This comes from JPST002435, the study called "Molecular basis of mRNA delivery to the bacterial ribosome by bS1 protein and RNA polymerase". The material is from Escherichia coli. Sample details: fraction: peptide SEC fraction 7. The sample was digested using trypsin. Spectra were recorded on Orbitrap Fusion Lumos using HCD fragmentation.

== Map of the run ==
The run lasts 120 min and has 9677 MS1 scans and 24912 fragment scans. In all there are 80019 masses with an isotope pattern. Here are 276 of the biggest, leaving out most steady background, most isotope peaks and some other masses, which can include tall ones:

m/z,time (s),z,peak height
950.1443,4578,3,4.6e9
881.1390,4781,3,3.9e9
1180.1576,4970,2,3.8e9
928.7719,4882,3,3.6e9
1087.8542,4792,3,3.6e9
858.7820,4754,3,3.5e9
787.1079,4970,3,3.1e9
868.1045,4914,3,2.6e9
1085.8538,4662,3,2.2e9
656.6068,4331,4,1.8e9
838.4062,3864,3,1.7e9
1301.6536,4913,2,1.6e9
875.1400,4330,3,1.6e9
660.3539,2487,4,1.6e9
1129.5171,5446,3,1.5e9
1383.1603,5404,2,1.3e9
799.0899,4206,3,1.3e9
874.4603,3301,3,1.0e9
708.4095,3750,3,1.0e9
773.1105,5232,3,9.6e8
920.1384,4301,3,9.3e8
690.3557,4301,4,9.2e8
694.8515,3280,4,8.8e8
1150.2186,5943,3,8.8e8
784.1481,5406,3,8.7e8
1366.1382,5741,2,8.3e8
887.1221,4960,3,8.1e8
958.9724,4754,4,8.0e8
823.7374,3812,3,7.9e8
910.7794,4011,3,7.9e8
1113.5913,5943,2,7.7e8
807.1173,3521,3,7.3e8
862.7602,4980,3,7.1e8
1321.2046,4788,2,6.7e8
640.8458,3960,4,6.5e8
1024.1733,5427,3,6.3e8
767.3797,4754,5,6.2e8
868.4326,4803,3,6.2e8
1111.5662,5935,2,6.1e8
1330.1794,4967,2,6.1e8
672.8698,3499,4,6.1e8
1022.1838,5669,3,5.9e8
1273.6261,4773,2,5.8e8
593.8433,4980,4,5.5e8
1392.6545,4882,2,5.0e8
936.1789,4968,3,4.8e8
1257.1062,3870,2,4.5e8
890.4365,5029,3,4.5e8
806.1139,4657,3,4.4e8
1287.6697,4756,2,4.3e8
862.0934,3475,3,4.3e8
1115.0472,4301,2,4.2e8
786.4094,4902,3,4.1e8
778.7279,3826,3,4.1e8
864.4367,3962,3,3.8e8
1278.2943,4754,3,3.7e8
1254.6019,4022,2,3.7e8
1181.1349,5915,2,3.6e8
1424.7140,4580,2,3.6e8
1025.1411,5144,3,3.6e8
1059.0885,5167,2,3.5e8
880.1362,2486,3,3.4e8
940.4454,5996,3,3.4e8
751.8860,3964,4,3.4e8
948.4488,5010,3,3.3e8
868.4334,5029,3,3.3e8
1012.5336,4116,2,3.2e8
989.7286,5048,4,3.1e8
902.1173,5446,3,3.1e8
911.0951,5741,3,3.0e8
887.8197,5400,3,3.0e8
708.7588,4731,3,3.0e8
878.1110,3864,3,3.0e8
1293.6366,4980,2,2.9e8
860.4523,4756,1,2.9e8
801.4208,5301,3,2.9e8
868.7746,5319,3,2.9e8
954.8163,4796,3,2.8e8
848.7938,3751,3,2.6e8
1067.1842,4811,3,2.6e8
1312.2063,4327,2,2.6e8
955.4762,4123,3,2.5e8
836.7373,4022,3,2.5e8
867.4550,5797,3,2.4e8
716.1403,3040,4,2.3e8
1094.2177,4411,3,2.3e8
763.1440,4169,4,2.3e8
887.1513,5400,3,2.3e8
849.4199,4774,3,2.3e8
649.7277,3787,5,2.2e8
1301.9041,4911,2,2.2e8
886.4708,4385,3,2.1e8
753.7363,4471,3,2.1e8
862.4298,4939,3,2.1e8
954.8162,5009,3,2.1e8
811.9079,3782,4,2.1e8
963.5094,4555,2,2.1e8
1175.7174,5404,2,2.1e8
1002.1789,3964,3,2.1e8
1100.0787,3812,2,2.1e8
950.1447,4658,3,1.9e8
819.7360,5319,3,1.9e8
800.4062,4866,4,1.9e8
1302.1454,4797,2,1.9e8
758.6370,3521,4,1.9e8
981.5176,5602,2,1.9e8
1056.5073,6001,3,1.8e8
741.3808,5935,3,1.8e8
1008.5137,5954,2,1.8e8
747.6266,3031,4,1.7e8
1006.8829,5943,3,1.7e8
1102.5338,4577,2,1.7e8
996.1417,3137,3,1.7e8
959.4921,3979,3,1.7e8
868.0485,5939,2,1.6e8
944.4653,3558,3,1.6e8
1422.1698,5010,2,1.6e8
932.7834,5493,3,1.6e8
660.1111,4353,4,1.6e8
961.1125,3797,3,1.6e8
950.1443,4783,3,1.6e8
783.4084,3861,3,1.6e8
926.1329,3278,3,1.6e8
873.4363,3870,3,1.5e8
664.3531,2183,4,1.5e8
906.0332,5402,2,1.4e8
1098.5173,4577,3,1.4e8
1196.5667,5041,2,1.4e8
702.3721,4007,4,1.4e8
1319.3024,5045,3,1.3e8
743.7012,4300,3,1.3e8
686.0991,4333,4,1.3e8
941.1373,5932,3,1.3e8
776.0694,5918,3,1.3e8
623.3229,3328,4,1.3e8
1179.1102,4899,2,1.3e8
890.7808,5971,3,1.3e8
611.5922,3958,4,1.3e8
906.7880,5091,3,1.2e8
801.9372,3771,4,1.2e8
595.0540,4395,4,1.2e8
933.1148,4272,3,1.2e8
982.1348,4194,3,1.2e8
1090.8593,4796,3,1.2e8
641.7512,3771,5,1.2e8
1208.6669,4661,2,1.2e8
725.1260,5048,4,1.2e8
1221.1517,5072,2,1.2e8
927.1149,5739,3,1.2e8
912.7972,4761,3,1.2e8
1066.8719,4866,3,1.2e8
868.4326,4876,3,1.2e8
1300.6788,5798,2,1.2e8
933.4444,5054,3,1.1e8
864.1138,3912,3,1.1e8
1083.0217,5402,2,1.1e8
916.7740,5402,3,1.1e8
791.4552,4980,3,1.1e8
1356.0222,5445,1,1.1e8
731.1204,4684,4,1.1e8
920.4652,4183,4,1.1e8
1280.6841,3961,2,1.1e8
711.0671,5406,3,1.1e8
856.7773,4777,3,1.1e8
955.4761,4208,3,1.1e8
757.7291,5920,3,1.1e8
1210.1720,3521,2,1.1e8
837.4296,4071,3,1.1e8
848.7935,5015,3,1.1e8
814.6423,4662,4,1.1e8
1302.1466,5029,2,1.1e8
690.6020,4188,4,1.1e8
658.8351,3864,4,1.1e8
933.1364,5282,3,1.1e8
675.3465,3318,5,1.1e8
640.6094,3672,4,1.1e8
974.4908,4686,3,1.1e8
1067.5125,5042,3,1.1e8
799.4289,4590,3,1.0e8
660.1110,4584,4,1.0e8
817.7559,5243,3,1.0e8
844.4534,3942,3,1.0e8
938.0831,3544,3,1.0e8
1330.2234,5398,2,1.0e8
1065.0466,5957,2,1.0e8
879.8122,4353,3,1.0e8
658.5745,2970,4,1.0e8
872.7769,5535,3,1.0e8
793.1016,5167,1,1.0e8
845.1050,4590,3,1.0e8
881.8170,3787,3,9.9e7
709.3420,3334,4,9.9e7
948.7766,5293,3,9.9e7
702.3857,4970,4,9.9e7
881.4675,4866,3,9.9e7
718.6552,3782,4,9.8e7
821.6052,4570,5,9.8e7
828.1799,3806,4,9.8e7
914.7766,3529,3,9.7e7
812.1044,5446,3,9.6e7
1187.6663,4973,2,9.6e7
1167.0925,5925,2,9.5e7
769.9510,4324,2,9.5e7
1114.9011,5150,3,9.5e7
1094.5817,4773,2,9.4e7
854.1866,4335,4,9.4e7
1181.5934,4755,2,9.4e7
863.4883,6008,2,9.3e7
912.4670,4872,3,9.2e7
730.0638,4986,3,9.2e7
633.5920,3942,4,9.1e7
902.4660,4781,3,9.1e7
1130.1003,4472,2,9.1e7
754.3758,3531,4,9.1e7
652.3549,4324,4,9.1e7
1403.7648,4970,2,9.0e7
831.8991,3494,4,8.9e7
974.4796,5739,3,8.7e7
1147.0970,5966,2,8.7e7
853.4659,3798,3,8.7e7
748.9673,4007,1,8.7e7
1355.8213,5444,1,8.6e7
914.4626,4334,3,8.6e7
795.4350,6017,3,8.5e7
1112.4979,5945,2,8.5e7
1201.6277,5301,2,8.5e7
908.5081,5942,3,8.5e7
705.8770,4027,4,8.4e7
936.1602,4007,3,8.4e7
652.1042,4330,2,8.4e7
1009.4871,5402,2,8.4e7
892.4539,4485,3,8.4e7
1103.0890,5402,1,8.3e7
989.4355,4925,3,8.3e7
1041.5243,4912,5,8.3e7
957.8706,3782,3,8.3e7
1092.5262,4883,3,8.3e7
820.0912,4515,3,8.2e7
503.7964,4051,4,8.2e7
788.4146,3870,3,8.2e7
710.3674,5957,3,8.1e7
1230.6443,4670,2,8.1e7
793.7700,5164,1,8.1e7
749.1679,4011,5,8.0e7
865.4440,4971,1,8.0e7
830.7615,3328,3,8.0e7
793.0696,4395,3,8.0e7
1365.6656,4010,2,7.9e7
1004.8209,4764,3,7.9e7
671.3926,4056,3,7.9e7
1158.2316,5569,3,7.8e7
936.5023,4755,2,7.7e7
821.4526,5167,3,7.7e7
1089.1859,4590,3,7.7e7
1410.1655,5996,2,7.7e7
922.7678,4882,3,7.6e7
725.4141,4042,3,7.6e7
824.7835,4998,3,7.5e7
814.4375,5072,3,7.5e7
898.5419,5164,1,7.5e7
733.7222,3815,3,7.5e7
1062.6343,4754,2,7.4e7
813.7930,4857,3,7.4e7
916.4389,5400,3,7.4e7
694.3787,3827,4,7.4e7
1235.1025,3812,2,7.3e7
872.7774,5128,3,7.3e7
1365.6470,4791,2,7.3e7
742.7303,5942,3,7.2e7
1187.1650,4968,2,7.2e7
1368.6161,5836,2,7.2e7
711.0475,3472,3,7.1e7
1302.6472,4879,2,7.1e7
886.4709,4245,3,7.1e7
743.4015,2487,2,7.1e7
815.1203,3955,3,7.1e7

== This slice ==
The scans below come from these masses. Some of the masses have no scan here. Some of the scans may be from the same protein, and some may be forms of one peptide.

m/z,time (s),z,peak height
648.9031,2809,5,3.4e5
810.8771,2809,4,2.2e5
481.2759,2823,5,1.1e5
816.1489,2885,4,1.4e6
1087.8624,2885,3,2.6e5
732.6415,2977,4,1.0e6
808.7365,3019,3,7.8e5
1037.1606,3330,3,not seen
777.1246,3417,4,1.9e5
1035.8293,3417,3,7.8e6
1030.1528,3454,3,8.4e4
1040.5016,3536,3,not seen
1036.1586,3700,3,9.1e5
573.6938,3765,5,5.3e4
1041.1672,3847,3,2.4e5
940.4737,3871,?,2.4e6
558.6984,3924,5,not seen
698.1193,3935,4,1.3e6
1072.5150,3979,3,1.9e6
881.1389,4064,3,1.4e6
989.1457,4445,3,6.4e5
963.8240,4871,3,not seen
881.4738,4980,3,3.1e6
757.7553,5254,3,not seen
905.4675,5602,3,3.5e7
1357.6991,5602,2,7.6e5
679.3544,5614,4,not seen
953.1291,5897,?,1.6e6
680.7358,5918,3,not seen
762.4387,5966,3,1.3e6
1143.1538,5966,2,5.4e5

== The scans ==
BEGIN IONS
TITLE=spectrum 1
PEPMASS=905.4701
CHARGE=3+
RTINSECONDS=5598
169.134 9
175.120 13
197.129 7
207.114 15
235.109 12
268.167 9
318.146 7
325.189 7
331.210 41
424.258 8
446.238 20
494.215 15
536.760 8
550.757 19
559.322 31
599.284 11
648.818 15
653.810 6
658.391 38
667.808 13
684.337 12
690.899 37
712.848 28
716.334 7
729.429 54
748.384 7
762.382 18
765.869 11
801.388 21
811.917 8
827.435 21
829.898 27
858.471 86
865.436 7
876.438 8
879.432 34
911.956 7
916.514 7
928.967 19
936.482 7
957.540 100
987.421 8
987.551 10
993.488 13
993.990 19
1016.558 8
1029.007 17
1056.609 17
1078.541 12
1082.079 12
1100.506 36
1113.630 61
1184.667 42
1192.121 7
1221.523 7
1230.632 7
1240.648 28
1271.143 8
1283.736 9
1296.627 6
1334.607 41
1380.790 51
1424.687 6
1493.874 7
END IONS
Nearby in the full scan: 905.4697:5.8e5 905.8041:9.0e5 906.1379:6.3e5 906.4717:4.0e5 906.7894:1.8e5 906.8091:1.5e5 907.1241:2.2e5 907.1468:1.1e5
Putative peptide: FSPGYMAMAHQLPVAGVVEAVIDGVR
Confidence in the match: confident, 99%
Source protein: Adenosine deaminase (add, P22333)
Annotated peaks:
- 169.134: int. PV-CO
- 175.120: y1
- 197.129: int. PV
- 207.114: a2
- 235.109: b2
- 268.167: int. PVA
- 318.146: int. PGY
- 325.189: int. PVAG
- 331.210: y3
- 424.258: int. PVAGV
- 446.238: y4
- 559.322: y5
- 658.391: y6
- 667.808: b12++
- 690.899: y14++
- 716.334: b13++
- 729.429: y7
- 765.869: b14++
- 801.388: b15++
- 827.435: y24+++
- 829.898: b16++
- 858.471: y8
- 879.432: b17++
- 928.967: b18++
- 957.540: y9
- 993.488: b19++
- 993.990: b19++ M+1
- 1016.558: y20++
- 1029.007: b20++
- 1056.609: y10
- 1078.541: b21++
- 1082.079: y21++
- 1113.630: y11
- 1184.667: y12
- 1192.121: y23++
- 1221.523: b11
- 1240.648: y24++
- 1283.736: y13
- 1334.607: b12
- 1380.790: y14
- 1493.874: y15

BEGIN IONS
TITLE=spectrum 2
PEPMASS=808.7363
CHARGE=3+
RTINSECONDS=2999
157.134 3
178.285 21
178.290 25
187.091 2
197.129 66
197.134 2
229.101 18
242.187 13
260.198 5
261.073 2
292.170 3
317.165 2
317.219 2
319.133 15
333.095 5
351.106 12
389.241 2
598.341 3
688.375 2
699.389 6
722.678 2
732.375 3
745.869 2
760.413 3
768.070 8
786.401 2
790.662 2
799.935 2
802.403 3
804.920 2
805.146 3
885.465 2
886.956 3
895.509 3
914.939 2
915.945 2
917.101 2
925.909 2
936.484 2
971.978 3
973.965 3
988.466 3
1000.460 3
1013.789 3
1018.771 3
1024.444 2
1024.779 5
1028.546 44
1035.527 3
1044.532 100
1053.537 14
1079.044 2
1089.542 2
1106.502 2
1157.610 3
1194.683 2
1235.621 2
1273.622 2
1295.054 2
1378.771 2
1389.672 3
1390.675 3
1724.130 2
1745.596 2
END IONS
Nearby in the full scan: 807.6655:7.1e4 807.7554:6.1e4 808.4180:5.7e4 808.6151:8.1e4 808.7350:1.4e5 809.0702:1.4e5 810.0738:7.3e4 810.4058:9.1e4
Putative peptide: not identified

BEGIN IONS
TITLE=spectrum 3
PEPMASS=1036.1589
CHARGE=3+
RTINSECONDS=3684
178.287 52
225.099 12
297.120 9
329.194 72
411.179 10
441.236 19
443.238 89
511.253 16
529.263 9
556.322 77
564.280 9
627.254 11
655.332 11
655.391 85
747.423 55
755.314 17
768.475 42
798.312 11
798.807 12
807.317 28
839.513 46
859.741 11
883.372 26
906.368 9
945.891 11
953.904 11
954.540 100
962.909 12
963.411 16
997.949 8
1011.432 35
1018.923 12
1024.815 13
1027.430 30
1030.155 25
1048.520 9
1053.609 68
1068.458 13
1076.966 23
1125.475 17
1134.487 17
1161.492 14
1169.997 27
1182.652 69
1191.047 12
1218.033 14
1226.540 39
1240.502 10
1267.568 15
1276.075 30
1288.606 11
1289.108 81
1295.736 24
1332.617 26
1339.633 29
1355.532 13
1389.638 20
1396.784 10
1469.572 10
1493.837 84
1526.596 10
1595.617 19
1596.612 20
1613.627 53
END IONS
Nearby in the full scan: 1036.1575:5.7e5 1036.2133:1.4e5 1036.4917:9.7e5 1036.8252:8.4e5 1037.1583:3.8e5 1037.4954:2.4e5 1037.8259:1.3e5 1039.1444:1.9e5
Putative peptide: SHWSEQQQNN(deam)DNGSPTLEVDALVLNPGR
Confidence in the match: fairly confident, 85%
Alternatives: SHWSEQQQNNDN(deam)GSPTLEVDALVLNPGR [doubtful, 10%]
The doubt is over which residue is modified.
Source protein: Transcriptional regulatory protein CpxR (cpxR, P0AE89)
Annotated peaks under the best match:
- 225.099: b2
- 329.194: y3
- 411.179: b3
- 441.236: int. PTLE
- 443.238: y4
- 556.322: y5
- 627.254: b5
- 655.332: int. PTLEVD
- 655.391: y6
- 747.423: y14++
- 755.314: b6
- 768.475: y7
- 798.312: b14-H2O++
- 798.807: b14-NH3++
- 807.317: b14++
- 839.513: y8
- 883.372: b7
- 906.368: b16++
- 953.904: b17-H2O++
- 954.540: y9
- 962.909: b17++
- 963.411: b17++ M+1
- 1011.432: b8
- 1018.923: b18-NH3++
- 1027.430: b18++
- 1030.155: p-H2O+++
- 1048.520: y20++
- 1053.609: y10
- 1068.458: b19-NH3++
- 1076.966: b19++
- 1125.475: b9
- 1134.487: b20++
- 1161.492: b21-NH3++
- 1169.997: b21++
- 1182.652: y11
- 1218.033: b22-NH3++
- 1226.540: b22++
- 1240.502: b10
- 1267.568: b23-NH3++
- 1276.075: b23++
- 1295.736: y12
- 1332.617: b24++
- 1339.633: y25-H2O++
- 1355.532: b11
- 1389.638: b25++
- 1396.784: y13
- 1469.572: b12
- 1493.837: y14
- 1526.596: b13
- 1595.617: b14-H2O
- 1596.612: b14-NH3
- 1613.627: b14

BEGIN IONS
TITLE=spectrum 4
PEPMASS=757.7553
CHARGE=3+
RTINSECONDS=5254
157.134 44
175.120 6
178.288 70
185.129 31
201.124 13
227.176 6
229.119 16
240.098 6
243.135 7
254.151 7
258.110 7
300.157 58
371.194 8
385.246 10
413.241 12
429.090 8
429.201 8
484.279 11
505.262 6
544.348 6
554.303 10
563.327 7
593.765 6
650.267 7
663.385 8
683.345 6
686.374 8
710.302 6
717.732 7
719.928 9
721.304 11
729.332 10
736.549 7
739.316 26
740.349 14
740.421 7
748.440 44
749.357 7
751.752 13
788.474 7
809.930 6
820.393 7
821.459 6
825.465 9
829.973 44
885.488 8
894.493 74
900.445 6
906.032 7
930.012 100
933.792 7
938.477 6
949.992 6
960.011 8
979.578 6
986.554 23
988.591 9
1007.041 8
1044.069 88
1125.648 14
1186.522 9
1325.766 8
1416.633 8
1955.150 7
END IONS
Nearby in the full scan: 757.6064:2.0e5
Putative peptide: ALDLAEYGITVHSLMLGNLLK
Confidence in the match: confident, 99%
Source protein: Sorbitol-6-phosphate 2-dehydrogenase (srlD, P05707)
Annotated peaks:
- 157.134: a2
- 185.129: b2
- 201.124: int. TV
- 227.176: int. LL
- 229.119: int. LD
- 300.157: b3
- 385.246: a4
- 413.241: b4
- 429.201: int. DLAE
- 484.279: b5
- 544.348: y5
- 563.327: y10++
- 663.385: y12++
- 719.928: y13++
- 748.440: y14++
- 751.752: p-H2O+++
- 788.474: y7
- 821.459: y15-NH3++
- 829.973: y15++
- 885.488: y16-H2O++
- 894.493: y16++
- 930.012: y17++
- 949.992: b18++
- 986.554: y18++
- 988.591: y9
- 1044.069: y19++
- 1125.648: y10
- 1325.766: y12

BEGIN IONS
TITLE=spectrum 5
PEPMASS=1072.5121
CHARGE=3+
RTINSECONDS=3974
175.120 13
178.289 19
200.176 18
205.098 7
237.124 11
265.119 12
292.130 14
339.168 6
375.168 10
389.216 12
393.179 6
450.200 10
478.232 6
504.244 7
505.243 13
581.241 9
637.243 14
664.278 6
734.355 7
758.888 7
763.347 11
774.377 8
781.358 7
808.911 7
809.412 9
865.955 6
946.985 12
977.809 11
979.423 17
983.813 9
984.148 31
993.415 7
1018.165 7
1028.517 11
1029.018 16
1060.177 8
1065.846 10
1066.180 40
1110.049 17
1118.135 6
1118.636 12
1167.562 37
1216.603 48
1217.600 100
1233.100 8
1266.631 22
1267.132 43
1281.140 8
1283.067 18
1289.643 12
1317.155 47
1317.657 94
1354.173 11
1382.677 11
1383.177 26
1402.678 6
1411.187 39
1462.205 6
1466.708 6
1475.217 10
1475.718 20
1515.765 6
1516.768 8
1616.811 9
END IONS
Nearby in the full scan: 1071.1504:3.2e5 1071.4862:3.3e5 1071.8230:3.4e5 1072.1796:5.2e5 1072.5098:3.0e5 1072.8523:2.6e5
Putative peptide: YTQGMTVVDYYYLTGNKPNATVMVDVDR isolated at M+2
Confidence in the match: fairly confident, 90%
Source protein: Pyrimidine-specific ribonucleoside hydrolase RihA (rihA, P41409)
Annotated peaks:
- 175.120: y1
- 237.124: a2
- 265.119: b2
- 375.168: b3-H2O
- 389.216: y3
- 393.179: b3
- 450.200: b4
- 504.244: y4
- 505.243: y4 M+1
- 581.241: b5
- 664.278: b6-H2O
- 734.355: y6
- 763.347: b7-H2O
- 781.358: b7
- 808.911: y15++
- 809.412: y15++ M+1
- 946.985: y17++
- 983.813: y26+++
- 984.148: y26+++ M+1
- 1028.517: y18++
- 1029.018: y18++ M+1
- 1065.846: p-H2O+++
- 1066.180: p-NH3+++
- 1110.049: y19++
- 1167.562: y20++
- 1216.603: y11
- 1217.600: y11 M+1
- 1266.631: y22++
- 1267.132: y22++ M+1
- 1317.155: y23++
- 1317.657: y23++ M+1
- 1382.677: y24++
- 1383.177: y24++ M+1
- 1402.678: y25-NH3++
- 1411.187: y25++
- 1466.708: y26-NH3++
- 1475.217: y26++
- 1475.718: y26++ M+1
- 1515.765: y14
- 1516.768: y14 M+1
- 1616.811: y15

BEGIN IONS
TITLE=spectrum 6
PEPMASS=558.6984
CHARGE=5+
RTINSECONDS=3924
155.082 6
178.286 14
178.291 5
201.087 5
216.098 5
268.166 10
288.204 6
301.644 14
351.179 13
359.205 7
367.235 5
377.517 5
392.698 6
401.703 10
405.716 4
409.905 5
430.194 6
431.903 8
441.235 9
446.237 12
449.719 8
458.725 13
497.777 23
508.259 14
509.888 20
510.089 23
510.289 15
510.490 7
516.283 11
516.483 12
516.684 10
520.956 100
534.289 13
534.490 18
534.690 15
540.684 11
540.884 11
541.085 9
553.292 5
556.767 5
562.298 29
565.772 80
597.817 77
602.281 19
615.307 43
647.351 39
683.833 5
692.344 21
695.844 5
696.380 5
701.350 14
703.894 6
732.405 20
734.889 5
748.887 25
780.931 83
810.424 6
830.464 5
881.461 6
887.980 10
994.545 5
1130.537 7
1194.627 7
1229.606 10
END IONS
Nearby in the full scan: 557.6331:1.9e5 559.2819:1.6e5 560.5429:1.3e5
Putative peptide: HHGAAQVTNVDVPGLVAELANHLSPSR
Confidence in the match: confident, 99%
Source protein: DNA polymerase III subunit delta' (holB, P28631)
Annotated peaks:
- 155.082: int. PG
- 201.087: int. AE
- 216.098: int. TN
- 268.166: int. PGL
- 301.644: b6++
- 351.179: b7++
- 359.205: y3
- 367.235: int. VPGL
- 377.517: b11+++
- 392.698: b8-H2O++
- 401.703: b8++
- 405.716: y7++
- 430.194: int. TNVD
- 431.903: y12+++
- 441.235: y8++
- 446.237: y4
- 449.719: b9-H2O++
- 458.725: b9++
- 497.777: y9++
- 508.259: b10++
- 520.956: y15+++
- 553.292: y10-H2O++
- 556.767: b11-H2O++
- 562.298: y10++
- 565.772: b11++
- 597.817: y11++
- 602.281: b6
- 615.307: b12++
- 647.351: y12++
- 683.833: b14-NH3++
- 692.344: b14++
- 696.380: y6
- 701.350: b7
- 703.894: y13++
- 732.405: y14++
- 748.887: b15++
- 780.931: y15++
- 810.424: y7
- 830.464: y16++
- 881.461: y8
- 887.980: y17++
- 994.545: y9
- 1130.537: b11
- 1194.627: y11
- 1229.606: b12

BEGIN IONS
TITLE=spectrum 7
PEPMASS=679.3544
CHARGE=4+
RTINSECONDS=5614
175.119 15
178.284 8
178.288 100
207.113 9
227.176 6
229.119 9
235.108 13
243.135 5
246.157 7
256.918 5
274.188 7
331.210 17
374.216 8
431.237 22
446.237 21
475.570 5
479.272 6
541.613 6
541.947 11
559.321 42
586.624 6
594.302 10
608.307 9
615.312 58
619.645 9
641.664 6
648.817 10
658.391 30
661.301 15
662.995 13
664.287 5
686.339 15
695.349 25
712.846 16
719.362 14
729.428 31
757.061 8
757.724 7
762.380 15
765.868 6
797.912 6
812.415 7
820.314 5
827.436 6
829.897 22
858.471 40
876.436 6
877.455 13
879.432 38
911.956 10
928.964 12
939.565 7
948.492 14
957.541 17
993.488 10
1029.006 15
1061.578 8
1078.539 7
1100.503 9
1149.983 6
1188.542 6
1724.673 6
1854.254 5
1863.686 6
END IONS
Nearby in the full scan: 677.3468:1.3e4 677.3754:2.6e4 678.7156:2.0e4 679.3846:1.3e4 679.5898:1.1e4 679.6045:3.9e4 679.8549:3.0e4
The same neutral mass as scan 1, in a different charge state and at about the same time. Shared peaks include scan 1's y3, y4, y5, y6, y7, y8, y9 and y24+++.
Putative peptide: FSPGYMAMAHQLPVAGVVEAVIDGVR
Confidence in the match: fairly confident, 90%
Source protein: Adenosine deaminase (add, P22333)
Annotated peaks:
- 175.119: y1
- 207.113: a2
- 229.119: int. VE
- 235.108: b2
- 274.188: y2
- 331.210: y3
- 446.237: y4
- 479.272: y9++
- 559.321: y5
- 658.391: y6
- 729.428: y7
- 765.868: b14++
- 827.436: y24+++
- 829.897: b16++
- 858.471: y8
- 879.432: b17++
- 928.964: b18++
- 957.541: y9
- 993.488: b19++
- 1029.006: b20++
- 1078.539: b21++

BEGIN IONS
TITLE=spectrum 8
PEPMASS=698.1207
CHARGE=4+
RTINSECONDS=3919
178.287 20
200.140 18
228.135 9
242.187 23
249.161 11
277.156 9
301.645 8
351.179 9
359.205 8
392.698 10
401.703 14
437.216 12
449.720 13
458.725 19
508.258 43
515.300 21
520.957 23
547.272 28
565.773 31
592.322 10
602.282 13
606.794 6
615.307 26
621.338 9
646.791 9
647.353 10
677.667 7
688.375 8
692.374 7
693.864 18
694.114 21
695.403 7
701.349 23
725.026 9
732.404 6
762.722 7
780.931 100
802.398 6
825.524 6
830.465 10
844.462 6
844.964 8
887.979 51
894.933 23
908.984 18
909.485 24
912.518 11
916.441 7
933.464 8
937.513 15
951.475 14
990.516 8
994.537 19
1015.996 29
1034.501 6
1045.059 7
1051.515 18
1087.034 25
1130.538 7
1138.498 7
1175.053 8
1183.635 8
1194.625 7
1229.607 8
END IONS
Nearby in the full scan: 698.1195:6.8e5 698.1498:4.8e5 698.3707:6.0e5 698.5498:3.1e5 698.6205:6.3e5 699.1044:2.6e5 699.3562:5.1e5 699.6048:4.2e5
Same neutral mass as scan 6, in a different charge state and at about the same time. Recurring here: scan 6's y3, y11, y12++, y14++, y15++, y15+++, y16++ and y17++.
Putative peptide: HHGAAQVTNVDVPGLVAELANHLSPSR
Confidence in the match: confident, 99%
Source protein: DNA polymerase III subunit delta' (holB, P28631)
Annotated peaks:
- 200.140: int. QV-CO
- 228.135: int. QV
- 301.645: b6++
- 351.179: b7++
- 359.205: y3
- 392.698: b8-H2O++
- 401.703: b8++
- 449.720: b9-H2O++
- 458.725: b9++
- 508.258: b10++
- 520.957: y15+++
- 565.773: b11++
- 592.322: y17+++
- 602.282: b6
- 606.794: b12-NH3++
- 615.307: b12++
- 647.353: y12++
- 693.864: p-NH3++++
- 694.114: p-NH3++++ M+1
- 701.349: b7
- 732.404: y14++
- 780.931: y15++
- 802.398: b8
- 830.465: y16++
- 887.979: y17++
- 916.441: b9
- 937.513: y18++
- 990.516: b20++
- 1045.059: y20++
- 1130.538: b11
- 1194.625: y11
- 1229.607: b12

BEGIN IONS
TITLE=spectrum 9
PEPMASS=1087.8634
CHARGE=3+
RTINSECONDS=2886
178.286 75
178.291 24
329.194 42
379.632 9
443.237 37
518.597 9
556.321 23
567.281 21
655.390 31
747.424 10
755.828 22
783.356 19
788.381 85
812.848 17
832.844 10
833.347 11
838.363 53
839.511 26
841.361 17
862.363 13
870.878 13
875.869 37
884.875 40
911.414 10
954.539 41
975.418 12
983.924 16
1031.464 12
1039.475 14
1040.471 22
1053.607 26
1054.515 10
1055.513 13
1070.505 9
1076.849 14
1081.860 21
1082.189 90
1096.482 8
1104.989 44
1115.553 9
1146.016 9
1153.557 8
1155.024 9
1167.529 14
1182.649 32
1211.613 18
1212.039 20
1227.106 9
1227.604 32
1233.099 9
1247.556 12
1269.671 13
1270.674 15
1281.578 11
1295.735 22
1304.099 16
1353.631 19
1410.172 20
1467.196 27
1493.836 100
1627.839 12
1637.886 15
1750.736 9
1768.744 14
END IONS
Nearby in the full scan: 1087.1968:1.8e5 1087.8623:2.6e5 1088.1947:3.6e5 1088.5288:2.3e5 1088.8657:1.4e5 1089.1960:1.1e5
Relative to scan 3, the neutral mass is about 155.11 Da heavier. Recurring here: scan 3's y6, y8, y9, y10, y11, y12, y14 and y14++. Shifted by that mass, divided by the ion's charge: that scan's b14 to 1768.744 (b15 here), b14++ to 884.875 (b15++ here), b16++ to 983.924 (b17++ here), b17++ to 1040.471 (b18++ here), b18++ to 1104.989 (b19++ here).
Putative peptide: RSHWSEQQQNNDNGSPTLEVDALVLNPGR
Confidence in the match: confident, 99%
Source protein: Transcriptional regulatory protein CpxR (cpxR, P0AE89)
Annotated peaks:
- 329.194: y3
- 443.237: y4
- 556.321: y5
- 567.281: b4
- 655.390: y6
- 747.424: y14++
- 755.828: b12++
- 783.356: b6
- 812.848: b13++
- 832.844: b14-NH3++
- 833.347: b14-NH3++ M+1
- 839.511: y8
- 841.361: b14++
- 875.869: b15-H2O++
- 884.875: b15++
- 911.414: b7
- 954.539: y9
- 975.418: b17-NH3++
- 983.924: b17++
- 1031.464: b18-H2O++
- 1039.475: b8
- 1040.471: b18++
- 1053.607: y10
- 1081.860: p-H2O+++
- 1082.189: p-NH3+++
- 1096.482: b19-NH3++
- 1104.989: b19++
- 1146.016: b20-NH3++
- 1167.529: b9
- 1182.649: y11
- 1212.039: b21++
- 1247.556: b22++
- 1281.578: b10
- 1295.735: y12
- 1304.099: b23++
- 1353.631: b24++
- 1410.172: b25++
- 1467.196: b26++
- 1493.836: y14
- 1637.886: y16
- 1750.736: b15-H2O
- 1768.744: b15

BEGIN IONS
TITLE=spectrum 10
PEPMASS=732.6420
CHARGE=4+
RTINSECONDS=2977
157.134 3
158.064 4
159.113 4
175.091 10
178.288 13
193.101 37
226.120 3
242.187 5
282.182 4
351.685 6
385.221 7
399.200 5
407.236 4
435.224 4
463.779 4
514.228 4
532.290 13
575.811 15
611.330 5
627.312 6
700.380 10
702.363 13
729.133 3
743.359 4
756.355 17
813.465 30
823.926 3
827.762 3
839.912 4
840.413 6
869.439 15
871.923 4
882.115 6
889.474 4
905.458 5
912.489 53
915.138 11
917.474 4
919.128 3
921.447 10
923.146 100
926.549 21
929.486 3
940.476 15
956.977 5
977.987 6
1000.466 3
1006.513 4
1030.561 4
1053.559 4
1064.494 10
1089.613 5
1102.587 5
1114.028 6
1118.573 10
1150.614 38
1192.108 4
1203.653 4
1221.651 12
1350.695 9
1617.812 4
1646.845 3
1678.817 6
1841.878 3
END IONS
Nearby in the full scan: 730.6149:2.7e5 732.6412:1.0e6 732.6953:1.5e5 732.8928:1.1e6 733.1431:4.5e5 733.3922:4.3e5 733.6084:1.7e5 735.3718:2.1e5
Putative peptide: none found

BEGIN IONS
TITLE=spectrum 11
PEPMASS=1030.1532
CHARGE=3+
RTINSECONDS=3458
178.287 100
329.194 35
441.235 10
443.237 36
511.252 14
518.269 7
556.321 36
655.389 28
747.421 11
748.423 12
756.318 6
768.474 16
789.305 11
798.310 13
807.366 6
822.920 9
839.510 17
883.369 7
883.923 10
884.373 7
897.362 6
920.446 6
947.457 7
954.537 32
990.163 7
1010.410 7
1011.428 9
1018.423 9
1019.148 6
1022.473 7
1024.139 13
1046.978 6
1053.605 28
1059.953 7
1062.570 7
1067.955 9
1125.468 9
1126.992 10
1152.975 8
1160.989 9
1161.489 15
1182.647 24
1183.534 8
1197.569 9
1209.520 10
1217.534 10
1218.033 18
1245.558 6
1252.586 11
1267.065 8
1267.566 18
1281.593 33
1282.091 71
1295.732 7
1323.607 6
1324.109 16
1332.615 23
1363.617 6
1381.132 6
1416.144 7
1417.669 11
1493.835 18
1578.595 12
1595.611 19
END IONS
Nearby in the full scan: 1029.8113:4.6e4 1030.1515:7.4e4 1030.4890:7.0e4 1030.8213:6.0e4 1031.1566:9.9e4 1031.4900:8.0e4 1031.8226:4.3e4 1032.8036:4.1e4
Putative peptide: SHWSEQQQNNDN(-nh3)GSPTLEVDALVLNPGR
Confidence in the match: doubtful, 35%
Alternatives: SHWSEQQQNN(-nh3)DNGSPTLEVDALVLNPGR [doubtful, 30%]; SHWSEQQQN(-nh3)NDNGSPTLEVDALVLNPGR [doubtful, 10%]
The doubt is over which residue is modified.
Source protein: Transcriptional regulatory protein CpxR (cpxR, P0AE89), if the peptide is right
Annotated peaks under the best match:
- 329.194: y3
- 441.235: int. PTLE
- 443.237: y4
- 556.321: y5
- 655.389: y6
- 747.421: y14++
- 768.474: y7
- 789.305: b14-H2O++
- 798.310: b14++
- 839.510: y8
- 883.369: b7
- 884.373: b7 M+1
- 897.362: b16++
- 954.537: y9
- 1011.428: b8
- 1018.423: b18++
- 1024.139: p-H2O+++
- 1053.605: y10
- 1067.955: b19++
- 1125.468: b9
- 1160.989: b21++
- 1161.489: b21++ M+1
- 1182.647: y11
- 1217.534: b22++
- 1218.033: b22++ M+1
- 1267.065: b23++
- 1267.566: b23++ M+1
- 1295.732: y12
- 1323.607: b24++
- 1324.109: b24++ M+1
- 1493.835: y14
- 1578.595: b14-NH3
- 1595.611: b14

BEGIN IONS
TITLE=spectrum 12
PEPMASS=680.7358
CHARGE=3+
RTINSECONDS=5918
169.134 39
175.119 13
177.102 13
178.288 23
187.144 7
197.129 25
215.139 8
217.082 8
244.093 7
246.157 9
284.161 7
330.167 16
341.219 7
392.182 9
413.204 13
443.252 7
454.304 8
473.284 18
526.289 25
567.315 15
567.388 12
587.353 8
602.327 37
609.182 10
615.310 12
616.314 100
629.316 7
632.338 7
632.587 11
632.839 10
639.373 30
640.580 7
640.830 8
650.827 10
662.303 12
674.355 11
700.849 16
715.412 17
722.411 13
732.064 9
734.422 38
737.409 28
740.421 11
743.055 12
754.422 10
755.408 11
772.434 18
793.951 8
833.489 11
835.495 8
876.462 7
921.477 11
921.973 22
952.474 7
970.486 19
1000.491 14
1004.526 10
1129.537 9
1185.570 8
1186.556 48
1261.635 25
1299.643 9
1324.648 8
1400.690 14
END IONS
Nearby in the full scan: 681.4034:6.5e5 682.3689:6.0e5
Putative peptide: AIGVLLPSLTNQVFAEVLR
Confidence in the match: fairly confident, 90%
Source protein: HTH-type transcriptional regulator GntR (gntR, P0ACP5)
Annotated peaks:
- 175.119: y1
- 341.219: b4
- 454.304: b5
- 567.388: b6
- 587.353: y5
- 734.422: y6
- 737.409: y13++
- 793.951: y14++
- 833.489: y7

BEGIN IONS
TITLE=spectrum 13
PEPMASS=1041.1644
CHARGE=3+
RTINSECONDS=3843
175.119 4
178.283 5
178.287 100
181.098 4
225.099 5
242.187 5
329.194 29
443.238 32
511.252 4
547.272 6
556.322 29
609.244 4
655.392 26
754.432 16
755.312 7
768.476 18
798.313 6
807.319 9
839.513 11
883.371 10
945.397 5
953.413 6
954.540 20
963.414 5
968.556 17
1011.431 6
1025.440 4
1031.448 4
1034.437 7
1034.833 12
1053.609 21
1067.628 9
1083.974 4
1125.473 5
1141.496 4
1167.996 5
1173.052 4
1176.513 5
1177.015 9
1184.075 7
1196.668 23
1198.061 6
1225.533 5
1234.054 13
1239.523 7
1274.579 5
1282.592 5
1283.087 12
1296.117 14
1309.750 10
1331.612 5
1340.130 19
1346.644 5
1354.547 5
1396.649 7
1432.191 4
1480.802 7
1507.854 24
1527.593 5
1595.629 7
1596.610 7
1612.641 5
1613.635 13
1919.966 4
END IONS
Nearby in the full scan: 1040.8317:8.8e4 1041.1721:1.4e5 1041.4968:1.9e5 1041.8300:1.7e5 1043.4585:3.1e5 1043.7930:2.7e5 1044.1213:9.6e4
Against scan 3, this peptide measures about 15.02 Da heavier. Recurring here: scan 3's y3, y4, y5, y6, y7, y8, y9 and y10. Moved by the same mass, divided by the ion's charge: that scan's b22++ to 1234.054, b24++ to 1340.130.
Putative peptide: SHWSEQQQNNDNGSP(ox)TLEVDALVLNPGR
Confidence in the match: leaning, 70%
Source protein: Transcriptional regulatory protein CpxR (cpxR, P0AE89), if the peptide is right
Annotated peaks:
- 175.119: y1
- 225.099: b2
- 329.194: y3
- 443.238: y4
- 556.322: y5
- 609.244: b5-H2O
- 655.392: y6
- 755.312: b6
- 768.476: y7
- 798.313: b14-NH3++
- 839.513: y8
- 883.371: b7
- 954.540: y9
- 1011.431: b8
- 1053.609: y10
- 1125.473: b9
- 1184.075: y22++
- 1225.533: b22-NH3++
- 1234.054: b22++
- 1239.523: b10
- 1274.579: b23-H2O++
- 1331.612: b24-NH3++
- 1340.130: b24++
- 1354.547: b11
- 1595.629: b14-NH3
- 1612.641: b14

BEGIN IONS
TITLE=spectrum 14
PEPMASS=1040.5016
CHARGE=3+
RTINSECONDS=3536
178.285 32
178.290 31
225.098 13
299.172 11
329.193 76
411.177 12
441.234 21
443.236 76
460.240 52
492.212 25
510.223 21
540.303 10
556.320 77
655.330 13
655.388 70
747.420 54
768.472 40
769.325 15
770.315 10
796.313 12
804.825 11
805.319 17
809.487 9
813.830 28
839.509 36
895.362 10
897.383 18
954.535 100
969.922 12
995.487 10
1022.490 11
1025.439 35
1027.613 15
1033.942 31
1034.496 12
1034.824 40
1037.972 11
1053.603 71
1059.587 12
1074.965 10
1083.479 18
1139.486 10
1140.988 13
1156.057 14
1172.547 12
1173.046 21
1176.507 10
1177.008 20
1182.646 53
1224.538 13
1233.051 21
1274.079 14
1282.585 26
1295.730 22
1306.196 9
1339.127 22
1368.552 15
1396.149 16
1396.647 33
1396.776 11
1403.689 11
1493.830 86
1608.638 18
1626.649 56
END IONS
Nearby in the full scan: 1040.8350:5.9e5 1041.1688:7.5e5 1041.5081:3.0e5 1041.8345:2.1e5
Against scan 3, this peptide measures about 13.03 Da heavier. Shared peaks include scan 3's y8, y9, y10, y11, y12, y13, y14 and y14++. Shifted by that mass, divided by the ion's charge: scan 3's b11 to 1368.552, b14 to 1626.649, b14++ to 813.830, b18++ to 1033.942, b19++ to 1083.479.
Putative peptide: SHWSE(me)QQQNNDNGSPTLEVDALVLNPGR
Confidence in the match: fairly confident, 85%
Source protein: Transcriptional regulatory protein CpxR (cpxR, P0AE89)
Annotated peaks:
- 225.098: b2
- 329.193: y3
- 411.177: b3
- 441.234: int. PTLE
- 443.236: y4
- 540.303: int. PTLEV
- 556.320: y5
- 655.330: int. PTLEVD
- 655.388: y6
- 747.420: y14++
- 768.472: y7
- 769.325: b6
- 770.315: b13++
- 804.825: b14-H2O++
- 805.319: b14-NH3++
- 813.830: b14++
- 839.509: y8
- 897.383: b7
- 954.535: y9
- 1025.439: b8
- 1033.942: b18++
- 1034.496: p-H2O+++
- 1034.824: p-NH3+++
- 1053.603: y10
- 1074.965: b19-NH3++
- 1083.479: b19++
- 1139.486: b9
- 1140.988: b20++
- 1176.507: b21++
- 1177.008: b21++ M+1
- 1182.646: y11
- 1224.538: b22-NH3++
- 1233.051: b22++
- 1274.079: b23-NH3++
- 1282.585: b23++
- 1295.730: y12
- 1339.127: b24++
- 1368.552: b11
- 1396.149: b25++
- 1396.647: b25++ M+1
- 1396.776: y13
- 1493.830: y14
- 1608.638: b14-H2O
- 1626.649: b14

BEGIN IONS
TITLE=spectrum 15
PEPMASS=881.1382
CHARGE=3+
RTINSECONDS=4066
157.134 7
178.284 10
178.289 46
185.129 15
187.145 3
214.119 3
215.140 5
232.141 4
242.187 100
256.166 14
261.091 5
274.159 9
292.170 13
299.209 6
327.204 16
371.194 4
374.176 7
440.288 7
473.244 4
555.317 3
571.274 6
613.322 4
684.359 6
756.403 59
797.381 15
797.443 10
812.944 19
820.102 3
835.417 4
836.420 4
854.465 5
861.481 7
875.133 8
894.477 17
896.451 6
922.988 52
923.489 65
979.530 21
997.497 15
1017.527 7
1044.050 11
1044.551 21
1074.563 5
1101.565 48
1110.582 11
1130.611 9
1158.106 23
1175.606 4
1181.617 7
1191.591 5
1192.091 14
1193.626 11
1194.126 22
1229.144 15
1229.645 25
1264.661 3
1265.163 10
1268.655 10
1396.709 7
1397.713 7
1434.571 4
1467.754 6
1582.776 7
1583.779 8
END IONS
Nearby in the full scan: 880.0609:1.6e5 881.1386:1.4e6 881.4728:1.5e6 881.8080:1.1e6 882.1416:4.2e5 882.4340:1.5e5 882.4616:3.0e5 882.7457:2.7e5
Putative peptide: IAAALDELGYIPNRAPDILSNATSR
Confidence in the match: confident, 99%
Source protein: HTH-type transcriptional regulator GntR (gntR, P0ACP5)
Annotated peaks:
- 157.134: a2
- 185.129: b2
- 214.119: int. AAA
- 256.166: b3
- 299.209: a4
- 327.204: b4
- 371.194: int. AALD
- 440.288: b5
- 555.317: b6
- 684.359: b7
- 756.403: y14++
- 797.443: b8
- 812.944: y15++
- 854.465: b9
- 861.481: y8
- 875.133: p-H2O+++
- 894.477: y16++
- 922.988: y17++
- 923.489: y17++ M+1
- 979.530: y18++
- 1017.527: b10
- 1044.050: y19++
- 1044.551: y19++ M+1
- 1101.565: y20++
- 1130.611: b11
- 1158.106: y21++
- 1181.617: b23-H2O++
- 1193.626: y22++
- 1194.126: y22++ M+1
- 1229.144: y23++
- 1229.645: y23++ M+1
- 1264.661: y24++
- 1397.713: y13-NH3

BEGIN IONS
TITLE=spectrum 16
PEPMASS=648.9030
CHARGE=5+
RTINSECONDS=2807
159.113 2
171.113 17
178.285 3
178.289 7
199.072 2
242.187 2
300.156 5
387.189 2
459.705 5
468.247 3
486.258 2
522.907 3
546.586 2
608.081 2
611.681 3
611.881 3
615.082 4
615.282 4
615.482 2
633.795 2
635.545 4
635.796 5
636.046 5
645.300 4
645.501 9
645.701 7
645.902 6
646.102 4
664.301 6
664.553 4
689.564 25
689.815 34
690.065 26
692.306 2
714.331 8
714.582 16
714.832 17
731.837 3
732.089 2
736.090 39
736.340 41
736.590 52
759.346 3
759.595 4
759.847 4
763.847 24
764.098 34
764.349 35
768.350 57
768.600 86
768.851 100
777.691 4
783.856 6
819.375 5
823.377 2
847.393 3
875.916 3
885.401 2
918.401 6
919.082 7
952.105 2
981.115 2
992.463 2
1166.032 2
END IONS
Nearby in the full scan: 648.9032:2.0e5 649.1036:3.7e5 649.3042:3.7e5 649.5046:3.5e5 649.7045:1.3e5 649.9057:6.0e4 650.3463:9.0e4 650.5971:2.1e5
Putative peptide: GIESVTDAHGYQTMLAHYGYKPEMEQER
Confidence in the match: fairly confident, 90%
Source protein: HTH-type transcriptional regulator GntR (gntR, P0ACP5)
Annotated peaks:
- 171.113: b2
- 300.156: b3
- 387.189: b4
- 459.705: y7++
- 468.247: b5-H2O
- 486.258: b5
- 522.907: y12+++
- 546.586: y13+++
- 633.795: y10++
- 645.300: p-H2O^5
- 645.501: p-NH3^5
- 645.701: p-NH3^5 M+1
- 645.902: p-NH3^5 M+2
- 646.102: p-NH3^5 M+3
- 692.306: y5
- 777.691: y19+++
- 783.856: y12++
- 819.375: y13++
- 823.377: y20+++
- 875.916: y14++
- 885.401: y22+++
- 918.401: y7
- 919.082: y23+++
- 952.105: y24+++
- 981.115: y25+++
- 1166.032: y19++

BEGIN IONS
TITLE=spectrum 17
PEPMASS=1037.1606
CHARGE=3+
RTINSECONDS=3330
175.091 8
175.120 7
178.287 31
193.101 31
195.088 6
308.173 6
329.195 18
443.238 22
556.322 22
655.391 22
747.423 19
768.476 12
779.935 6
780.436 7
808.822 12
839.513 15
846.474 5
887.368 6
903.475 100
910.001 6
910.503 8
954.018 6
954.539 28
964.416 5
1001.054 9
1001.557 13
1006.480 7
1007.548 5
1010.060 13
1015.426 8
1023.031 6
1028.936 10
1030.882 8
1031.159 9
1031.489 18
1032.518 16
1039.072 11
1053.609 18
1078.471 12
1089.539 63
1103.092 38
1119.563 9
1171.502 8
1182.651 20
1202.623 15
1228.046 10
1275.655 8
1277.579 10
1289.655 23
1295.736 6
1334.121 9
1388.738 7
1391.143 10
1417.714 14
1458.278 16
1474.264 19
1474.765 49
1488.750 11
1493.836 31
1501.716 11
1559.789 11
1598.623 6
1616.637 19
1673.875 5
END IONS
Compared with scan 3, this peptide measures about 3.01 Da heavier. The peaks in common include scan 3's y7, y8, y9, y10, y11, y12, y14 and y14++. Shifted by that mass, divided by the ion's charge: scan 3's b14 to 1616.637, b14++ to 808.822, b17++ to 964.416, b18++ to 1028.936, b19++ to 1078.471.
Putative peptide: SHW(kyn)SEQQQNNDNGSPTLEVDALVLNPGR
Confidence in the match: leaning, 80%
Source protein: Transcriptional regulatory protein CpxR (cpxR, P0AE89), if the peptide is right
Annotated peaks:
- 175.120: y1
- 329.195: y3
- 443.238: y4
- 556.322: y5
- 655.391: y6
- 747.423: y14++
- 768.476: y7
- 808.822: b14++
- 839.513: y8
- 887.368: b7
- 954.539: y9
- 964.416: b17++
- 1015.426: b8
- 1028.936: b18++
- 1031.159: p-H2O+++
- 1031.489: p-NH3+++
- 1053.609: y10
- 1078.471: b19++
- 1171.502: b21++
- 1182.651: y11
- 1228.046: b22++
- 1277.579: b23++
- 1295.736: y12
- 1334.121: b24++
- 1391.143: b25++
- 1493.836: y14
- 1598.623: b14-H2O
- 1616.637: b14

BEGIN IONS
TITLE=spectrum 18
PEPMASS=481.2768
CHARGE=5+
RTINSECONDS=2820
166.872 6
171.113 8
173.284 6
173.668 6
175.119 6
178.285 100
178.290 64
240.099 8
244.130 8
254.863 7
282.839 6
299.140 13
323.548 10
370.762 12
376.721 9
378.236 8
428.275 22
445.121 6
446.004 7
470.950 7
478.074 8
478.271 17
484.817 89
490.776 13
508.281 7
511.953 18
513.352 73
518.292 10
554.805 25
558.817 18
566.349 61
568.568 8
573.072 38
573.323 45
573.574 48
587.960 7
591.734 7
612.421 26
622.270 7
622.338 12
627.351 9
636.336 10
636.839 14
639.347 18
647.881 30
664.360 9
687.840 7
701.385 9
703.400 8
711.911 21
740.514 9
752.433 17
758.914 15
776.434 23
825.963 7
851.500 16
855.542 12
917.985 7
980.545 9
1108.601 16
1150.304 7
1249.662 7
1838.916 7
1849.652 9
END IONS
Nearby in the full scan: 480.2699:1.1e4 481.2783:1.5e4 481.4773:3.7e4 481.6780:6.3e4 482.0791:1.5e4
Putative peptide: LGIKPDQVEQYYIDKVPLKR
Confidence in the match: confident, 99%
Source protein: Sorbitol-6-phosphate 2-dehydrogenase (srlD, P05707)
Annotated peaks:
- 171.113: b2
- 175.119: y1
- 244.130: int. DK
- 323.548: y8+++
- 370.762: y6++
- 376.721: b7++
- 428.275: y7++
- 484.817: y8++
- 490.776: b9++
- 513.352: y4
- 554.805: b10++
- 566.349: y9++
- 612.421: y5
- 636.336: b11++
- 636.839: b11++ M+1
- 647.881: y10++
- 664.360: y16+++
- 703.400: y11-NH3++
- 711.911: y11++
- 740.514: y6
- 752.433: b7
- 776.434: y12++
- 825.963: y13++
- 851.500: b8
- 855.542: y7
- 980.545: b9
- 1108.601: b10

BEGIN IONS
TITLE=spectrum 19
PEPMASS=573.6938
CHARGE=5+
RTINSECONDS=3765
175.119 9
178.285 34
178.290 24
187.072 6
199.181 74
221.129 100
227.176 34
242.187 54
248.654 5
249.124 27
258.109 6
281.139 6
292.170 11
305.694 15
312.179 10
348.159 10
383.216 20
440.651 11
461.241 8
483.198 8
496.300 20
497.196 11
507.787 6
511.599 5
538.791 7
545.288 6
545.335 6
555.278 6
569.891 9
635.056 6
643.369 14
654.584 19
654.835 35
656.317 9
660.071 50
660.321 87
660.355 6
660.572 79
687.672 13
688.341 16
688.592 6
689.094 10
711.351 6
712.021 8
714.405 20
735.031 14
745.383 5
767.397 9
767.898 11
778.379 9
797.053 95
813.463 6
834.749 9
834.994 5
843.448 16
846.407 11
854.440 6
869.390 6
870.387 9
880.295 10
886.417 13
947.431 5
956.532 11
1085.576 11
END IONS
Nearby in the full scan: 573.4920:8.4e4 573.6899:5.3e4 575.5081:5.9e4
Putative peptide: LIGIM(ox)SRTFGEAAC(cam)QQELEAFLAHR
Confidence in the match: fairly confident, 90%
Source protein: Adenosine deaminase (add, P22333)
Annotated peaks:
- 175.119: y1
- 199.181: a2
- 227.176: b2
- 248.654: y4++
- 258.109: int. GEA
- 312.179: y2
- 348.159: int. IM(ox)S
- 383.216: y3
- 461.241: int. LEAF
- 496.300: y4
- 643.369: y5
- 714.405: y6
- 843.448: y7
- 956.532: y8
- 1085.576: y9

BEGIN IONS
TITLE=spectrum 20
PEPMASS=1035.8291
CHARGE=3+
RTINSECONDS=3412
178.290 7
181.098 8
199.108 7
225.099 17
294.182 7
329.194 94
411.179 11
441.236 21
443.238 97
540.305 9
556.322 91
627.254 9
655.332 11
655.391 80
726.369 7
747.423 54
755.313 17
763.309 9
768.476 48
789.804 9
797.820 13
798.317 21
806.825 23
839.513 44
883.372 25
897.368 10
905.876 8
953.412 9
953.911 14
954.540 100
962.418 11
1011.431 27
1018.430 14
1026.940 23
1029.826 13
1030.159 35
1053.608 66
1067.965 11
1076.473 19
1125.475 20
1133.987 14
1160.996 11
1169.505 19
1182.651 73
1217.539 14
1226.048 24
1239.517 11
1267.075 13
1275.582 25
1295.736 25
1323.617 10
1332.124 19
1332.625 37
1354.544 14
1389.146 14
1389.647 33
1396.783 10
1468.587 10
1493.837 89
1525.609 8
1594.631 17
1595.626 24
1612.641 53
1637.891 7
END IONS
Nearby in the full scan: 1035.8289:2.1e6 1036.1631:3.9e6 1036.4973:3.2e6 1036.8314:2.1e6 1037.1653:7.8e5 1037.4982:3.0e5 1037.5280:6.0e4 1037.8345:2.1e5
Against scan 3, the neutral mass is about 0.99 Da lighter. Shared peaks include that scan's y8, y9, y10, y11, y12, y13, y14 and y14++. Moved by the same mass: that scan's b10 to 1239.517, b11 to 1354.544, b12 to 1468.587, b13 to 1525.609, b14 to 1612.641.
Putative peptide: SHWSEQQQNNDNGSPTLEVDALVLNPGR
Confidence in the match: confident, 99%
Source protein: Transcriptional regulatory protein CpxR (cpxR, P0AE89)
Annotated peaks:
- 181.098: int. PT-H2O
- 199.108: int. PT
- 225.099: b2
- 329.194: y3
- 411.179: b3
- 441.236: int. PTLE
- 443.238: y4
- 540.305: int. PTLEV
- 556.322: y5
- 627.254: b5
- 655.332: int. PTLEVD
- 655.391: y6
- 747.423: y14++
- 755.313: b6
- 763.309: b13++
- 768.476: y7
- 797.820: b14-H2O++
- 798.317: b14-NH3++
- 806.825: b14++
- 839.513: y8
- 883.372: b7
- 897.368: b16-NH3++
- 905.876: b16++
- 953.412: b17-H2O++
- 953.911: b17-NH3++
- 954.540: y9
- 962.418: b17++
- 1011.431: b8
- 1018.430: b18-NH3++
- 1026.940: b18++
- 1029.826: p-H2O+++
- 1030.159: p-NH3+++
- 1053.608: y10
- 1067.965: b19-NH3++
- 1076.473: b19++
- 1125.475: b9
- 1133.987: b20++
- 1160.996: b21-NH3++
- 1169.505: b21++
- 1182.651: y11
- 1217.539: b22-NH3++
- 1226.048: b22++
- 1239.517: b10
- 1267.075: b23-NH3++
- 1275.582: b23++
- 1295.736: y12
- 1323.617: b24-NH3++
- 1332.124: b24++
- 1332.625: b24++ M+1
- 1354.544: b11
- 1389.146: b25++
- 1389.647: b25++ M+1
- 1396.783: y13
- 1468.587: b12
- 1493.837: y14
- 1525.609: b13
- 1594.631: b14-H2O
- 1595.626: b14-NH3
- 1612.641: b14
- 1637.891: y16

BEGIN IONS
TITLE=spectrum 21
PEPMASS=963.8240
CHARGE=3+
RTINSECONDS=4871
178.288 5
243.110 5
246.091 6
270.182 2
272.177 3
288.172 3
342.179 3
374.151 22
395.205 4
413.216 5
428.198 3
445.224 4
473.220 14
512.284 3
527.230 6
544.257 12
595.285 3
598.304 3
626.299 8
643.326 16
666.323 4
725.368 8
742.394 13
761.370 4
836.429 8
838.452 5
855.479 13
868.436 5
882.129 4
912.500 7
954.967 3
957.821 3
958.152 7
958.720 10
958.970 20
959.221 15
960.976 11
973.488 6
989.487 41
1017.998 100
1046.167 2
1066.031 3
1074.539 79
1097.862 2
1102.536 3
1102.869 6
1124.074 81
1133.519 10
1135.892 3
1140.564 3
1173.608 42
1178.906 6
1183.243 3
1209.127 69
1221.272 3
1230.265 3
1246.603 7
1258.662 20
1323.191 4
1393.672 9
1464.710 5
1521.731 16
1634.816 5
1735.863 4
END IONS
Putative peptide: MNQVAVVIGGGQTLGAFLC(cam)HGLAAEGYR
Confidence in the match: confident, 99%
Source protein: Sorbitol-6-phosphate 2-dehydrogenase (srlD, P05707)
Annotated peaks:
- 243.110: int. NQ
- 246.091: b2
- 270.182: int. VAV
- 342.179: int. NQV
- 374.151: b3
- 395.205: y3
- 413.216: int. NQVA
- 445.224: a4
- 473.220: b4
- 527.230: b5-NH3
- 544.257: b5
- 595.285: y5
- 626.299: b6-NH3
- 643.326: b6
- 666.323: y6
- 725.368: b7-NH3
- 742.394: b7
- 761.370: y14++
- 836.429: y8
- 838.452: b8-NH3
- 855.479: b8
- 868.436: y16++
- 882.129: y26+++
- 912.500: b9
- 957.821: p-H2O+++
- 958.152: p-NH3+++
- 960.976: y18++
- 973.488: y9
- 989.487: y19++
- 1017.998: y20++
- 1066.031: y21-NH3++
- 1074.539: y21++
- 1124.074: y22++
- 1133.519: y10
- 1173.608: y23++
- 1209.127: y24++
- 1246.603: y11
- 1258.662: y25++
- 1393.672: y12
- 1464.710: y13
- 1521.731: y14
- 1634.816: y15
- 1735.863: y16

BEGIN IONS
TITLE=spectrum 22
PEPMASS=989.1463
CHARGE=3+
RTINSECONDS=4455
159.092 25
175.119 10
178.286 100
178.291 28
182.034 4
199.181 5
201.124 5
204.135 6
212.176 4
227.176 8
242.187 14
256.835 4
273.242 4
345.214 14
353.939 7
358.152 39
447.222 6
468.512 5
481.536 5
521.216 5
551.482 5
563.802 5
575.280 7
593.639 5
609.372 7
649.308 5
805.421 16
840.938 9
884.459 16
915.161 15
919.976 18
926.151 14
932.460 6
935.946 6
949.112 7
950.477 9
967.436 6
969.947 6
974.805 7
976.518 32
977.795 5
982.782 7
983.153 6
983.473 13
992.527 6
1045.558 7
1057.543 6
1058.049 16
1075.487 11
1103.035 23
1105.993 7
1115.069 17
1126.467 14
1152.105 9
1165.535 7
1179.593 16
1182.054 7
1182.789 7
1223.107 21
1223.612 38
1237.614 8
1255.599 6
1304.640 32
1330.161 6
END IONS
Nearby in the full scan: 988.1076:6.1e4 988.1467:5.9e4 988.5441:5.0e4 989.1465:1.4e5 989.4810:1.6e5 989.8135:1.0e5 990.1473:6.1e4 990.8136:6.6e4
Putative peptide: NGWYSENYLASAPAALEHGVFIGAAGDGK
Confidence in the match: fairly confident, 90%
Source protein: Quinone oxidoreductase 2 (qorB, P39315)
Annotated peaks:
- 159.092: imm(W)
- 204.135: y2
- 358.152: b3
- 447.222: y5
- 521.216: b4
- 575.280: y7
- 805.421: y17++
- 840.938: y18++
- 884.459: y19++
- 919.976: y20++
- 976.518: y21++
- 983.473: p-NH3+++
- 1058.049: y22++
- 1115.069: y23++
- 1179.593: y24++
- 1223.107: y25++
- 1223.612: y25++ M+1
- 1304.640: y26++

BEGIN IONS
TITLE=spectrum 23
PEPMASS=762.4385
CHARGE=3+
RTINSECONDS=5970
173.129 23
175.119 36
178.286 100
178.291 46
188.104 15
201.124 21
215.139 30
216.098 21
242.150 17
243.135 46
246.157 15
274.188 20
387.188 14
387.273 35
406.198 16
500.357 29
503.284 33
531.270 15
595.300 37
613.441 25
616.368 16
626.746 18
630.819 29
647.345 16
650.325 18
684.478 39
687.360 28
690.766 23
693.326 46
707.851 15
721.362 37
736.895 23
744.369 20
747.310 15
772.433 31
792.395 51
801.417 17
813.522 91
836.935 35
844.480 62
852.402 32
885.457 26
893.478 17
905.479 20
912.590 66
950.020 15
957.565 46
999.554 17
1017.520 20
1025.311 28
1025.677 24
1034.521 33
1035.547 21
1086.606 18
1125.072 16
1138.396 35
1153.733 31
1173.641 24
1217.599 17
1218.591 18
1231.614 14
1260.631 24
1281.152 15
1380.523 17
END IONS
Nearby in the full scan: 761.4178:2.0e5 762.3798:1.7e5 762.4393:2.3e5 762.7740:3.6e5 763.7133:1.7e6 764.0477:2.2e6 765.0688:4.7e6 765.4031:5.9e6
Putative peptide: TTLLM(ox)ATGQQAGALVEALLVLR
Confidence in the match: fairly confident, 90%
Source protein: Bifunctional chorismate mutase/prephenate dehydratase (pheA, P0A9J9)
Annotated peaks:
- 175.119: y1
- 242.150: int. GAL
- 387.273: y3
- 500.357: y4
- 613.441: y5
- 647.345: b6
- 684.478: y6
- 813.522: y7
- 912.590: y8
- 1025.677: y9
- 1153.733: y11
- 1260.631: b13

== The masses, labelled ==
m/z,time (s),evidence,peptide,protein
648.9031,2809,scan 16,GIESVTDAHGYQTMLAHYGYKPEMEQER,gntR
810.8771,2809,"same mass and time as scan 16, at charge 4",GIESVTDAHGYQTMLAHYGYKPEMEQER,gntR
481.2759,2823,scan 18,LGIKPDQVEQYYIDKVPLKR,srlD
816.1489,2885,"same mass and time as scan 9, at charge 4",RSHWSEQQQNNDNGSPTLEVDALVLNPGR,cpxR
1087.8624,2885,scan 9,RSHWSEQQQNNDNGSPTLEVDALVLNPGR,cpxR
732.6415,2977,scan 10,unknown,-
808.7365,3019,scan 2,unknown,-
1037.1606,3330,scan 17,SHW(kyn)SEQQQNNDNGSPTLEVDALVLNPGR (uncertain),"cpxR, if the peptide is right"
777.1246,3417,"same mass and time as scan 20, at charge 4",SHWSEQQQNNDNGSPTLEVDALVLNPGR,cpxR
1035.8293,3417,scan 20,SHWSEQQQNNDNGSPTLEVDALVLNPGR,cpxR
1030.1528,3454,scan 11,SHWSEQQQNNDN(-nh3)GSPTLEVDALVLNPGR (only a guess),"cpxR, if the peptide is right"
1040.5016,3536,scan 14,SHWSE(me)QQQNNDNGSPTLEVDALVLNPGR,cpxR
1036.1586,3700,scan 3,SHWSEQQQNN(deam)DNGSPTLEVDALVLNPGR (site uncertain),cpxR
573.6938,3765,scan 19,LIGIM(ox)SRTFGEAAC(cam)QQELEAFLAHR,add
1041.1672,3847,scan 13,SHWSEQQQNNDNGSP(ox)TLEVDALVLNPGR (uncertain),"cpxR, if the peptide is right"
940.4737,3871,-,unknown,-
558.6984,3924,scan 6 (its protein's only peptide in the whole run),HHGAAQVTNVDVPGLVAELANHLSPSR,holB (rests on one peptide)
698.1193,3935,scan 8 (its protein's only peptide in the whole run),HHGAAQVTNVDVPGLVAELANHLSPSR,holB (rests on one peptide)
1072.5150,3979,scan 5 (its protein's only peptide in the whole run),YTQGMTVVDYYYLTGNKPNATVMVDVDR isolated at M+2,rihA (rests on one peptide)
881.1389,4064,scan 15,IAAALDELGYIPNRAPDILSNATSR,gntR
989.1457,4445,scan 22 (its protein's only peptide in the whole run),NGWYSENYLASAPAALEHGVFIGAAGDGK,qorB (rests on one peptide)
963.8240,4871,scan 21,MNQVAVVIGGGQTLGAFLC(cam)HGLAAEGYR,srlD
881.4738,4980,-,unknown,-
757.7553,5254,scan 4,ALDLAEYGITVHSLMLGNLLK,srlD
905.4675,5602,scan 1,FSPGYMAMAHQLPVAGVVEAVIDGVR,add
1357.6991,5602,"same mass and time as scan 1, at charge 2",FSPGYMAMAHQLPVAGVVEAVIDGVR,add
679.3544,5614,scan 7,FSPGYMAMAHQLPVAGVVEAVIDGVR,add
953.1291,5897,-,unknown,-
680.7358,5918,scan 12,AIGVLLPSLTNQVFAEVLR,gntR
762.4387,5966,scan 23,TTLLM(ox)ATGQQAGALVEALLVLR,pheA
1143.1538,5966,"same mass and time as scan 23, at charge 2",TTLLM(ox)ATGQQAGALVEALLVLR,pheA

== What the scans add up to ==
- Scans 1, 7 and 19: 2 peptides of Adenosine deaminase (add, P22333). These scans cover residues 99-124 and 136-160 of its 333 residues.
- Scans 3, 9, 14 and 20: 2 peptides of Transcriptional regulatory protein CpxR (cpxR, P0AE89). These scans cover residues 117-145 of its 232 residues. Scans 11, 13 and 17 may belong here too.
- Scans 4, 18 and 21: 3 peptides of Sorbitol-6-phosphate 2-dehydrogenase (srlD, P05707). These scans cover residues 1-28, 169-189 and 204-223 of its 259 residues.
- Scans 12, 15 and 16: 3 peptides of HTH-type transcriptional regulator GntR (gntR, P0ACP5). These scans cover residues 40-111 of its 331 residues.